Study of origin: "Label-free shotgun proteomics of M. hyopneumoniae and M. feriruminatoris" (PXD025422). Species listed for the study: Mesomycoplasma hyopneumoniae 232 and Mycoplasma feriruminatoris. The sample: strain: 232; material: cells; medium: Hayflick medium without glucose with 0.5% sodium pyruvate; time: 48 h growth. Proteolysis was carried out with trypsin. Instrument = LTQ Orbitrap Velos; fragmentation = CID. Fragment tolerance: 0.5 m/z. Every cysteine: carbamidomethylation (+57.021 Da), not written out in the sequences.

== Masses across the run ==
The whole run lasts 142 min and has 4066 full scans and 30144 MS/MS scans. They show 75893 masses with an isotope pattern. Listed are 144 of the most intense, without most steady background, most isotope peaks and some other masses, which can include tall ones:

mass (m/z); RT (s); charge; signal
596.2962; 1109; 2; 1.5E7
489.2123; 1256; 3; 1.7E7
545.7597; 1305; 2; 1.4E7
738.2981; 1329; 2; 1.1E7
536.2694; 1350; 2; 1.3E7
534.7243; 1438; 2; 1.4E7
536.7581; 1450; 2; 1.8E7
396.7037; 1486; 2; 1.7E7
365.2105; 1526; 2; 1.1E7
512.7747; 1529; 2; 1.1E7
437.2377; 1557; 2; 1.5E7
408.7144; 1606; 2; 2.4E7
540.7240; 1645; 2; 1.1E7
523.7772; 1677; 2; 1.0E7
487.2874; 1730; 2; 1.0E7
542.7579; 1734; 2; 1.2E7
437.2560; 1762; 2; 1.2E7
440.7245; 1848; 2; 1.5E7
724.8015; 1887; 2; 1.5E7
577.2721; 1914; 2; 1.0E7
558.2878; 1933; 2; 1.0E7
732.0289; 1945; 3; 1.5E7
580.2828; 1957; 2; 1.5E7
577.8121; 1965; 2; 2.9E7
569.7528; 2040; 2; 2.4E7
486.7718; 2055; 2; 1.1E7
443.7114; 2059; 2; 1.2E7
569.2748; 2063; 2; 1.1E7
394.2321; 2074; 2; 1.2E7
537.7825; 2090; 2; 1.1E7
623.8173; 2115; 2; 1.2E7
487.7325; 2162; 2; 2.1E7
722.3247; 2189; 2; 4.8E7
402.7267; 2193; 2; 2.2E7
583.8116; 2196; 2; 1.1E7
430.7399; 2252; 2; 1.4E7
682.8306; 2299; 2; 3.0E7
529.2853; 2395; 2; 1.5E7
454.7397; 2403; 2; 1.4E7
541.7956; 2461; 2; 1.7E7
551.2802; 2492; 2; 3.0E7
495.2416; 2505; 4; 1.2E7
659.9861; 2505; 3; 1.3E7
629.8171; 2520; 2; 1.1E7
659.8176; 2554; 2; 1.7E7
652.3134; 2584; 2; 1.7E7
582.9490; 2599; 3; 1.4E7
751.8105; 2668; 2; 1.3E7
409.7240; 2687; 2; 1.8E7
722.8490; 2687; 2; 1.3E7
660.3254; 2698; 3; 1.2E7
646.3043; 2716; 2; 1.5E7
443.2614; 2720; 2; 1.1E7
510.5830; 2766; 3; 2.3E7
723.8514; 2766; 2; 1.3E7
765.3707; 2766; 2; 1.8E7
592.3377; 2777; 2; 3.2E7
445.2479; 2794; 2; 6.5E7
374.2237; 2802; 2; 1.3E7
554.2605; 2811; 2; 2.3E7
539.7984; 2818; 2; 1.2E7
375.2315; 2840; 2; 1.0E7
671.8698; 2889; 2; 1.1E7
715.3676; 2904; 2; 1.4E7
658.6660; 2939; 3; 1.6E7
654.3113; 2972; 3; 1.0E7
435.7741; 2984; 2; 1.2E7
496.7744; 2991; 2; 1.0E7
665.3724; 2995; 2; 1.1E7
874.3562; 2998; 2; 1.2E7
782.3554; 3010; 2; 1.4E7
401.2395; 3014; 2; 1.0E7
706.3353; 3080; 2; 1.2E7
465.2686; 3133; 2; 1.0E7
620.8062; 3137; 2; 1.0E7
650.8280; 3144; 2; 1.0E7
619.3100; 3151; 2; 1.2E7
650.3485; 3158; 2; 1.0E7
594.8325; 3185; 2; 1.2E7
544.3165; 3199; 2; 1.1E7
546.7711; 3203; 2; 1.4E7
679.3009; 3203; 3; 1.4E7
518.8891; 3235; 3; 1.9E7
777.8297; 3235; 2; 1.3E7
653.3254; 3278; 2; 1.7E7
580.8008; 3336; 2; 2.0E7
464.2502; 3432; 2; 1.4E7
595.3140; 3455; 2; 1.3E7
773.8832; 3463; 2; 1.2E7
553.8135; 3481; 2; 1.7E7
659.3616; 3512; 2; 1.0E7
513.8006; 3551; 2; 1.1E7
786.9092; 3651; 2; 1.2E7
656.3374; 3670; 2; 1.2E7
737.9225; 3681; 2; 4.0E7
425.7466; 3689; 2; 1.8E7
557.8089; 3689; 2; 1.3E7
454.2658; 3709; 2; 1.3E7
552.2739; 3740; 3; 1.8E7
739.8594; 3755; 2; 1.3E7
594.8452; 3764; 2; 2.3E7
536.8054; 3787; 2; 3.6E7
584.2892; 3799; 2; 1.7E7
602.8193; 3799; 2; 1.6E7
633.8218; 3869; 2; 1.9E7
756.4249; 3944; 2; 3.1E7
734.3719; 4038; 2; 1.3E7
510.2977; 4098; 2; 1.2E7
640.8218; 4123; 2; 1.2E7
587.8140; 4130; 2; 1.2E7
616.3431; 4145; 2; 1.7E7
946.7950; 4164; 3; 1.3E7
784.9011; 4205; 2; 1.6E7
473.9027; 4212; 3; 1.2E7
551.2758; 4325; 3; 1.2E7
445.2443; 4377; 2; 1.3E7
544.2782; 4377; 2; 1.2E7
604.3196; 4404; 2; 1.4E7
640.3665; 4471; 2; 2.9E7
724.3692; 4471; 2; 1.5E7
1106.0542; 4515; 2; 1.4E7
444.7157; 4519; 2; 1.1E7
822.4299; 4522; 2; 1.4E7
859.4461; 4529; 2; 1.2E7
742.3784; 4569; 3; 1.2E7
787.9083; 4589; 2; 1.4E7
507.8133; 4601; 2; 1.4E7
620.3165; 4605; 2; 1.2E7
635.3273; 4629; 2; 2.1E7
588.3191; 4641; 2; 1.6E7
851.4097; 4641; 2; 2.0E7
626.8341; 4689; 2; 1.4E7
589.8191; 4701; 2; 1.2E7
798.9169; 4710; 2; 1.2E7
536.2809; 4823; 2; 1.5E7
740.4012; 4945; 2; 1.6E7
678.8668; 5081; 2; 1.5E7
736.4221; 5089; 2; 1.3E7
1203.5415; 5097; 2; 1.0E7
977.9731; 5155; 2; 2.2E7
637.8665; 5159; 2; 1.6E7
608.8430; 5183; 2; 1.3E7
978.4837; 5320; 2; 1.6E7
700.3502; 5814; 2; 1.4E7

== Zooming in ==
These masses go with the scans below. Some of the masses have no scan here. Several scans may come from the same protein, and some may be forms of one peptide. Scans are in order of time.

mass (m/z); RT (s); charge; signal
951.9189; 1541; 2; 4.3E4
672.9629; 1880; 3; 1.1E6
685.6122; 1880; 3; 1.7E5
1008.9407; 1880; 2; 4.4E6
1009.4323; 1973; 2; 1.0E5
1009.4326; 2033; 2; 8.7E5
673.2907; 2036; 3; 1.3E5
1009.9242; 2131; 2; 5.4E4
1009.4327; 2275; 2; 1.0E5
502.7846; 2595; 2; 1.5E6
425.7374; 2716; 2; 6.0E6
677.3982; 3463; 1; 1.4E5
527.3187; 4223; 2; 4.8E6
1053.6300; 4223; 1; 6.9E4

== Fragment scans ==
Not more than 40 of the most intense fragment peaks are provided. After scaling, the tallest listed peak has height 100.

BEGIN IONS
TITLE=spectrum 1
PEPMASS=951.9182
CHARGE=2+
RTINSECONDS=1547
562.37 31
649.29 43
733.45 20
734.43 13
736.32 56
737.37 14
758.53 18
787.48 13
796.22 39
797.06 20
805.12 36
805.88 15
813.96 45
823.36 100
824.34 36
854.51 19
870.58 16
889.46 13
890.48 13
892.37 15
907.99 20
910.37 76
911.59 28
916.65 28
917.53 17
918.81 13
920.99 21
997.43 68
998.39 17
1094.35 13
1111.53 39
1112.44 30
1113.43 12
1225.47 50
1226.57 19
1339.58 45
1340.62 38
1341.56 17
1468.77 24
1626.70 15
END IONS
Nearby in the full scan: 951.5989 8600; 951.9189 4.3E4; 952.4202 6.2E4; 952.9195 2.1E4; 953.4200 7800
Labelled peaks: 562.37 (y5), 649.29 (y6 +S), 736.32 (y7 +S), 823.36 (y8 +S), 910.37 (y9 +S), 997.43 (y10 +S), 1111.53 (y11 +N), 1225.47 (y12 +N), 1339.58 (y13 +N), 1468.77 (y14 +E), 1626.70 (y16 +GT), 813.96 (y16²⁺), 870.58 (y17²⁺ +L), 1341.56 (b13), 892.37 (y9-H2O), 889.46 (b8-NH3), 737.37 (y7 M+1), 824.34 (y8 M+1), 998.39 (y10 M+1), 1112.44 (y11 M+1), 1226.57 (y12 M+1), 1340.62 (y13 M+1)
Best match: YLGTENNNSSSSSGTEQK
Est. probability: 0.99

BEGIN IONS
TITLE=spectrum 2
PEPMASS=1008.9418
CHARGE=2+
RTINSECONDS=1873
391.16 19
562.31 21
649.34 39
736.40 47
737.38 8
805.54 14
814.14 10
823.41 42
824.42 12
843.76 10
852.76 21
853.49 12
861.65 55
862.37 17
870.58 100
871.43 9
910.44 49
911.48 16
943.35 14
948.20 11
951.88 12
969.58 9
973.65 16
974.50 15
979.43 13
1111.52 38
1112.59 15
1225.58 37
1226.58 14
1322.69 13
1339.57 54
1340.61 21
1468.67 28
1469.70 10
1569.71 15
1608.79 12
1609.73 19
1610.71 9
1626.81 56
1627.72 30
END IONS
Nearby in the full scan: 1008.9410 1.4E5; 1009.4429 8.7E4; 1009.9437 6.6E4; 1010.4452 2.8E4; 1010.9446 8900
Compared with scan 1, the neutral mass is about 114.05 Da heavier. The peaks in common include that scan's y9, y11, y12, y13, y14, y16, y16²⁺ and y17²⁺.
Labelled peaks: 562.31 (y5), 649.34 (y6 +S), 736.40 (y7 +S), 823.41 (y8 +S), 910.44 (y9 +S), 1111.52 (y11 +NS), 1225.58 (y12 +N), 1339.57 (y13 +N), 1468.67 (y14 +E), 1569.71 (y15 +T), 1626.81 (y16 +G), 814.14 (y16²⁺), 870.58 (y17²⁺ +L), 951.88 (y18²⁺ +Y), 391.16 (b3 +NYL), 979.43 (y10-H2O), 1608.79 (y16-H2O), 1609.73 (y16-NH3), 861.65 (y17-H2O²⁺), 737.38 (y7 M+1), 824.42 (y8 M+1), 911.48 (y9 M+1), 1112.59 (y11 M+1), 1226.58 (y12 M+1), 1340.61 (y13 M+1), 1469.70 (y14 M+1), 1610.71 (y16-NH3 M+1), 1627.72 (y16 M+1)
Best match: NYLGTENNNSSSSSGTEQK
Est. probability: 0.99

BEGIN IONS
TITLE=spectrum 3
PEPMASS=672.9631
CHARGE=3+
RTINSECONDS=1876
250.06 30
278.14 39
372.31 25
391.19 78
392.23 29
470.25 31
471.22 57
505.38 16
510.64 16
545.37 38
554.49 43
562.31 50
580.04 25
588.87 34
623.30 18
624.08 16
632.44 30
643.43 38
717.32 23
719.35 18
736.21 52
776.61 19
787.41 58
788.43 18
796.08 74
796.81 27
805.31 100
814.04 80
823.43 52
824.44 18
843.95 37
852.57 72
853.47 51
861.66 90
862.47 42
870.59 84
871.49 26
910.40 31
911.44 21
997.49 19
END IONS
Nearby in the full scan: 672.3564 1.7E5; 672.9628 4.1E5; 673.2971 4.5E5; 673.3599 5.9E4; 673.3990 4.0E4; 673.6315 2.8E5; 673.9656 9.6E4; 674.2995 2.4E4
The same neutral mass as scan 2, in a different charge state and at about the same time. The peaks in common include scan 2's b3, y5, y7, y8, y9, y16²⁺ and y17²⁺.
Labelled peaks: 505.38 (y4), 562.31 (y5 +G), 736.21 (y7 +SS), 823.43 (y8 +S), 910.40 (y9 +S), 997.49 (y10 +S), 814.04 (y16²⁺), 870.59 (y17²⁺ +L), 278.14 (b2 +NY), 391.19 (b3 +L), 510.64 (b9²⁺), 554.49 (b10²⁺ +S), 545.37 (b10-H2O²⁺), 588.87 (b11-H2O²⁺), 632.44 (b12-H2O²⁺), 250.06 (a2), 719.35 (y7-NH3 or b14-H2O²⁺), 392.23 (b3 M+1), 824.44 (y8 M+1), 911.44 (y9 M+1)
Best match: NYLGTENNNSSSSSGTEQK
Est. probability: 0.90

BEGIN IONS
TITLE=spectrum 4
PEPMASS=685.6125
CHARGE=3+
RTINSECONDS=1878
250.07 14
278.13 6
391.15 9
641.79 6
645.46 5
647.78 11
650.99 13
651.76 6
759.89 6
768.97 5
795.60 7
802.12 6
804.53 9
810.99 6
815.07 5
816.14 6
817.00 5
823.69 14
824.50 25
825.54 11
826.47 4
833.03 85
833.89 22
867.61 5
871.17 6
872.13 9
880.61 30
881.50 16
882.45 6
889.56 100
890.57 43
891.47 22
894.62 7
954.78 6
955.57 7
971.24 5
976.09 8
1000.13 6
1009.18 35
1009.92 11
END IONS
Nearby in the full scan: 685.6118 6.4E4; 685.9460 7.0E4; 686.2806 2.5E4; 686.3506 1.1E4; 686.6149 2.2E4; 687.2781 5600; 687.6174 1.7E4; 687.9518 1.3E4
Labelled peaks: 804.53 (y15²⁺), 833.03 (y16²⁺ +G), 889.56 (y17²⁺ +L), 971.24 (y18²⁺ +Y), 278.13 (b2 +NY), 391.15 (b3 +L), 954.78 (b18²⁺), 880.61 (y17-H2O²⁺), 250.07 (a2)
Best match: NYLGTENNNSSSSSGTEQK with a calcium ion in place of two protons (+37.947 Da); the site is not settled
Est. probability: 0.40
Other contenders: something unlisted (confidence 0.60)

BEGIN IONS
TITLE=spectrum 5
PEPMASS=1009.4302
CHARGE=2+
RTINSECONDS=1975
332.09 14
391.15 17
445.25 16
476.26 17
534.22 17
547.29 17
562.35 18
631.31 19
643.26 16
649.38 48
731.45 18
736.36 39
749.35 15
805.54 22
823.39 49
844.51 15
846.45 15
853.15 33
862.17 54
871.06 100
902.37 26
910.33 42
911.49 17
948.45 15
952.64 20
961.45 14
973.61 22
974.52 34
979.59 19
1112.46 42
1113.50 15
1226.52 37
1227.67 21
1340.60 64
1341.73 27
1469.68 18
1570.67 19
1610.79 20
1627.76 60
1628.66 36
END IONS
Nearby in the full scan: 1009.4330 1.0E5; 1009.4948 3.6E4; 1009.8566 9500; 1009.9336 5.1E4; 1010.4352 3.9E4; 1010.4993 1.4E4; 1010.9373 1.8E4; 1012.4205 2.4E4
Compared with scan 2, this peptide measures about 0.98 Da heavier. Shared peaks include scan 2's b3, y5, y6, y7, y8, y9 and y17²⁺.
Labelled peaks: 562.35 (y5), 649.38 (y6 +S), 736.36 (y7 +S), 823.39 (y8 +S), 910.33 (y9 +S), 1112.46 (y11 +N[Deamidated]S), 1226.52 (y12 +N), 1340.60 (y13 +N), 1469.68 (y14 +E), 1570.67 (y15 +T), 1627.76 (y16 +G), 871.06 (y17²⁺ +L), 952.64 (y18²⁺ +Y), 391.15 (b3 +NYL), 631.31 (y6-H2O), 805.54 (y16-H2O²⁺), 911.49 (y9 M+1), 1113.50 (y11 M+1), 1227.67 (y12 M+1), 1341.73 (y13 M+1), 1628.66 (y16 M+1)
Best match: NYLGTENNN[Deamidated]SSSSSGTEQK
Est. probability: 0.85
Other contenders: NYLGTENN[Deamidated]NSSSSSGTEQK (confidence 0.10)

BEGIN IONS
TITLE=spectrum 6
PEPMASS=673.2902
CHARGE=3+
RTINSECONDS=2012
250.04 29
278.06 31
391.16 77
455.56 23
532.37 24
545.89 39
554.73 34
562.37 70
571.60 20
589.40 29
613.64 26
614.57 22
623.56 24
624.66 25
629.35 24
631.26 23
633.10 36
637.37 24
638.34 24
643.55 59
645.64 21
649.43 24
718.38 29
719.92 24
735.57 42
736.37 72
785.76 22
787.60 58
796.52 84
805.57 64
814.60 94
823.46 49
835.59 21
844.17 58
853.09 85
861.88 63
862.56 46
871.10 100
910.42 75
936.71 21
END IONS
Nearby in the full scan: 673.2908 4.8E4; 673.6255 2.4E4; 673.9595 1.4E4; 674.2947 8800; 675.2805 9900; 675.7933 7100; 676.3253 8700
Labelled peaks: 562.37 (y5), 649.43 (y6 +S), 736.37 (y7 +S), 823.46 (y8 +S), 910.42 (y9 +S), 455.56 (y9²⁺), 613.64 (y12²⁺ +N[Deamidated]NS), 735.57 (y14²⁺ +EN), 785.76 (y15²⁺ +T), 814.60 (y16²⁺ +G), 871.10 (y17²⁺ +L), 278.06 (b2 +NY), 391.16 (b3 +L), 554.73 (b10²⁺), 936.71 (b18²⁺), 631.26 (y6-H2O), 718.38 (y7-H2O), 532.37 (b5-NH3), 545.89 (b10-H2O²⁺), 589.40 (b11-H2O²⁺), 719.92 (b14-H2O²⁺), 250.04 (a2)
Best match: NYLGTENN[Deamidated]NSSSSSGTEQK
Est. probability: 0.40
Other contenders: NYLGTENNN[Deamidated]SSSSSGTEQK (confidence 0.35); NYLGTEN[Deamidated]NNSSSSSGTEQK (confidence 0.20)

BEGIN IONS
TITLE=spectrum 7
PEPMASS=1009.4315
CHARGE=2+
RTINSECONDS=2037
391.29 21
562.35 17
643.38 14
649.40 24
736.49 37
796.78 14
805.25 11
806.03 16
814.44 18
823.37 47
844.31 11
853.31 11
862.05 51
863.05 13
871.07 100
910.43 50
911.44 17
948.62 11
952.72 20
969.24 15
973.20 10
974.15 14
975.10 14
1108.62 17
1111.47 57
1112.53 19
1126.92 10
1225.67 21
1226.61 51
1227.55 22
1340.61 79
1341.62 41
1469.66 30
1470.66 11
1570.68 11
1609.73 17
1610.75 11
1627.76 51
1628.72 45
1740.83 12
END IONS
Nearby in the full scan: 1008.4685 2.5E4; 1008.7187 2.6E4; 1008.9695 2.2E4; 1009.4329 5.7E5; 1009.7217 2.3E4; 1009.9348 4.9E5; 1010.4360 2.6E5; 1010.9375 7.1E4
Labelled peaks: 562.35 (y5), 649.40 (y6 +S), 736.49 (y7 +S), 823.37 (y8 +S), 910.43 (y9 +S), 1111.47 (y11 +NS), 1226.61 (y12 +N[Deamidated]), 1340.61 (y13 +N), 1469.66 (y14 +E), 1570.68 (y15 +T), 1627.76 (y16 +G), 814.44 (y16²⁺), 1740.83 (y17 +L), 871.07 (y17²⁺), 952.72 (y18²⁺ +Y), 391.29 (b3 +NYL), 1108.62 (b10), 1609.73 (y16-H2O), 862.05 (y17-H2O²⁺), 911.44 (y9 M+1), 1112.53 (y11 M+1), 1227.55 (y12 M+1), 1341.62 (y13 M+1), 1470.66 (y14 M+1), 1628.72 (y16 M+1)
Best match: NYLGTENN[Deamidated]NSSSSSGTEQK
Est. probability: 0.45
Other contenders: NYLGTEN[Deamidated]NNSSSSSGTEQK (confidence 0.25); NYLGTENNN[Deamidated]SSSSSGTEQK (confidence 0.25)

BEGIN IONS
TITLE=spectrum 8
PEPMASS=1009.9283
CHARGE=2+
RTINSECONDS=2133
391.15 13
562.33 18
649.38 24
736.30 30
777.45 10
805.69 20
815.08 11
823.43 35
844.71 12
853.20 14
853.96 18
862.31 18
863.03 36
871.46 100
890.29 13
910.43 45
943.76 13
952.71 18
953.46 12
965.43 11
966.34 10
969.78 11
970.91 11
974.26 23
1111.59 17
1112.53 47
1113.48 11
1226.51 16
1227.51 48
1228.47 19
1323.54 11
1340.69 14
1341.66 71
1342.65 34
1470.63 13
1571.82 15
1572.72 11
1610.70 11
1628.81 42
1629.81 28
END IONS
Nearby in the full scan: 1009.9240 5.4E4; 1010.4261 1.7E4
Labelled peaks: 562.33 (y5), 649.38 (y6 +S), 736.30 (y7 +S), 823.43 (y8 +S), 910.43 (y9 +S), 1111.59 (y11 +NS), 1226.51 (y12 +N[Deamidated]), 1341.66 (y13 +N[Deamidated]), 1470.63 (y14 +E), 1571.82 (y15 +T), 1628.81 (y16 +G), 815.08 (y16²⁺), 871.46 (y17²⁺ +L), 391.15 (b3 +NYL), 1323.54 (y13-H2O), 777.45 (y15-H2O²⁺), 1610.70 (y16-H2O), 890.29 (b8-H2O), 1342.65 (y13 M+1), 1572.72 (y15 M+1), 1629.81 (y16 M+1)
Best match: NYLGTEN[Deamidated]N[Deamidated]NSSSSSGTEQK
Est. probability: 0.45
Other contenders: NYLGTENN[Deamidated]N[Deamidated]SSSSSGTEQK (confidence 0.35); NYLGTEN[Deamidated]NN[Deamidated]SSSSSGTEQK (confidence 0.20)

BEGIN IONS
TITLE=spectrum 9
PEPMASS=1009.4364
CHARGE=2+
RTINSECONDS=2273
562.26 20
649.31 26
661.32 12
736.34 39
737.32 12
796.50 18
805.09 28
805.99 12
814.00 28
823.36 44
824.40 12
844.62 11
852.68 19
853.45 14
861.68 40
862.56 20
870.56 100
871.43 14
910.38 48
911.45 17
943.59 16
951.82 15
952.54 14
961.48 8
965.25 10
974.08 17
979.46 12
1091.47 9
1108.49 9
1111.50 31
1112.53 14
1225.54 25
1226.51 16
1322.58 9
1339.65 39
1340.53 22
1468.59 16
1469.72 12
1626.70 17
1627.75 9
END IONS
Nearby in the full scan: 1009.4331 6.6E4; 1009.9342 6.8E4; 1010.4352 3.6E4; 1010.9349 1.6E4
The same precursor as scan 5, but 5 min later. A modification may sit on another residue here, which would move the fragments between the two sites. Recurring here: that scan's y5, y6, y7, y8 and y9.
Labelled peaks: 562.26 (y5), 649.31 (y6 +S), 736.34 (y7 +S), 823.36 (y8 +S), 910.38 (y9 +S), 1111.50 (y11 +NS), 1225.54 (y12 +N), 1339.65 (y13 +N), 1468.59 (y14 +E), 1626.70 (y16 +GT), 814.00 (y16²⁺), 870.56 (y17²⁺ +L), 951.82 (y18²⁺ +Y), 1108.49 (b10), 979.46 (y10-H2O), 1322.58 (y13-NH3), 661.32 (b6-H2O), 1091.47 (b10-NH3), 737.32 (y7 M+1), 824.40 (y8 M+1), 911.45 (y9 M+1), 1112.53 (y11 M+1), 1226.51 (y12 M+1), 1340.53 (y13 M+1), 1469.72 (y14 M+1), 1627.75 (y16 M+1)
Best match: N[Deamidated]YLGTENNNSSSSSGTEQK
Est. probability: 0.85
Other contenders: something unlisted (confidence 0.15)

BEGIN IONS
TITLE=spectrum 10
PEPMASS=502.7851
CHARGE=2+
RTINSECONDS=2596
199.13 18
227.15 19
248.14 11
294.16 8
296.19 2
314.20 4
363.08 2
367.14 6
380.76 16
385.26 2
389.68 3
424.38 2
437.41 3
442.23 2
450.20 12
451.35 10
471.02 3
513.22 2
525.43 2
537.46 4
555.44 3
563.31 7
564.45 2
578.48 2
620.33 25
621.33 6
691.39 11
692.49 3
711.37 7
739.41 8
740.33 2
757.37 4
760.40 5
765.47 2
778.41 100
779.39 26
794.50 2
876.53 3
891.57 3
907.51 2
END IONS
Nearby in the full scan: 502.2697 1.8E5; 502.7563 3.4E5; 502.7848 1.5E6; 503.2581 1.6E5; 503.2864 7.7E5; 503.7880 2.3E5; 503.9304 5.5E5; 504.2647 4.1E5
Labelled peaks: 248.14 (y2 +TK), 450.20 (y4 +SD), 563.31 (y5 +I), 620.33 (y6 +G), 691.39 (y7 +A), 778.41 (y8 +S), 389.68 (y8²⁺), 891.57 (y9 +L), 227.15 (b2 +LL), 314.20 (b3 +S), 385.26 (b4 +A), 442.23 (b5 +G), 555.44 (b6 +I), 757.37 (b8 +SD), 760.40 (y8-H2O), 380.76 (y8-H2O²⁺), 296.19 (b3-H2O), 367.14 (b4-H2O), 537.46 (b6-H2O), 739.41 (b8-H2O), 199.13 (a2), 564.45 (y5 M+1), 621.33 (y6 M+1), 692.49 (y7 M+1), 740.33 (b8-H2O M+1), 779.39 (y8 M+1)
Best match: LLSAGISDTK
Est. probability: 0.99

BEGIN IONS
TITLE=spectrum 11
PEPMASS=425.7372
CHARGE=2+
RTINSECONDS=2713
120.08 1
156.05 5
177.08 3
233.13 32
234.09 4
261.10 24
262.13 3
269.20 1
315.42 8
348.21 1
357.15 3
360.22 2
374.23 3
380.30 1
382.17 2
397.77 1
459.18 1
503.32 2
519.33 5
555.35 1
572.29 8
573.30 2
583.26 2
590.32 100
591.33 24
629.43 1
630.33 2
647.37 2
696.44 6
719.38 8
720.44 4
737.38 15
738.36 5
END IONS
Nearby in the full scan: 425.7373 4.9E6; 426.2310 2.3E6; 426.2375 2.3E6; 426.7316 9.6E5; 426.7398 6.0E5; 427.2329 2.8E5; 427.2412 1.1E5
Labelled peaks: 374.23 (y3 +LNK), 590.32 (y5 +SE), 737.38 (y6 +F), 348.21 (b3 +IFS), 357.15 (y3-NH3), 719.38 (y6-H2O), 360.22 (y6-H2O²⁺), 459.18 (b4-H2O), 233.13 (a2), 261.10 (y2 or b2), 120.08 (imm(F)), 591.33 (y5 M+1), 738.36 (y6 M+1)
Best match: IFSELNK
Est. probability: 0.99

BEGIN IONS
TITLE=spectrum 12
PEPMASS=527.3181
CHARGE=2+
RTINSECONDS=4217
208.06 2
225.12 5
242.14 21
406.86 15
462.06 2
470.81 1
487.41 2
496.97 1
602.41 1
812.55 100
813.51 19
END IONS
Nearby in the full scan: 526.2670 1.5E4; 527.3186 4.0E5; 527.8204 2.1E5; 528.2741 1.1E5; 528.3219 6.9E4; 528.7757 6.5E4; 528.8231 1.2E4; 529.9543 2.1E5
Labelled peaks: 812.55 (y7), 406.86 (y7²⁺), 242.14 (b2 +IQ), 225.12 (b2-NH3), 813.51 (y7 M+1)
Best match: IQPLDLNIK
Est. probability: 0.99

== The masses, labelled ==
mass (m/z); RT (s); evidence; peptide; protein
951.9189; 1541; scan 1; YLGTENNNSSSSSGTEQK; p146
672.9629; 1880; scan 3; NYLGTENNNSSSSSGTEQK; p146
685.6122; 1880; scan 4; NYLGTENNNSSSSSGTEQK plus a calcium ion in place of two protons (+37.947 Da), site not determined (only a guess); p146, if the peptide is right
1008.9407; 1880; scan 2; NYLGTENNNSSSSSGTEQK; p146
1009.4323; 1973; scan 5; NYLGTENNN[Deamidated]SSSSSGTEQK (site uncertain); p146
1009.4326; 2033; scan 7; NYLGTENN[Deamidated]NSSSSSGTEQK (site uncertain); p146
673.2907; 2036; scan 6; NYLGTENN[Deamidated]NSSSSSGTEQK (site uncertain); p146
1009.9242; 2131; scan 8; NYLGTEN[Deamidated]N[Deamidated]NSSSSSGTEQK (site uncertain); p146
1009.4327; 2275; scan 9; N[Deamidated]YLGTENNNSSSSSGTEQK; p146
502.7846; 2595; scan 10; LLSAGISDTK; p146
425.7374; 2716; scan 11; IFSELNK; p146
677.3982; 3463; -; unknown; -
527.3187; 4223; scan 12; IQPLDLNIK; p146
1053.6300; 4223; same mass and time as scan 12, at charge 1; IQPLDLNIK; p146

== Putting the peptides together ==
- Scans 1, 2, 3, 5, 6, 7, 8, 9, 10, 11 and 12: 5 peptides of P146 adhesin like-protein, p97 paralog (p146, Q5ZZM3, Mesomycoplasma hyopneumoniae). These scans cover residues 906-931 and 983-1001 of its 1317 residues. Scan 4 may belong here too.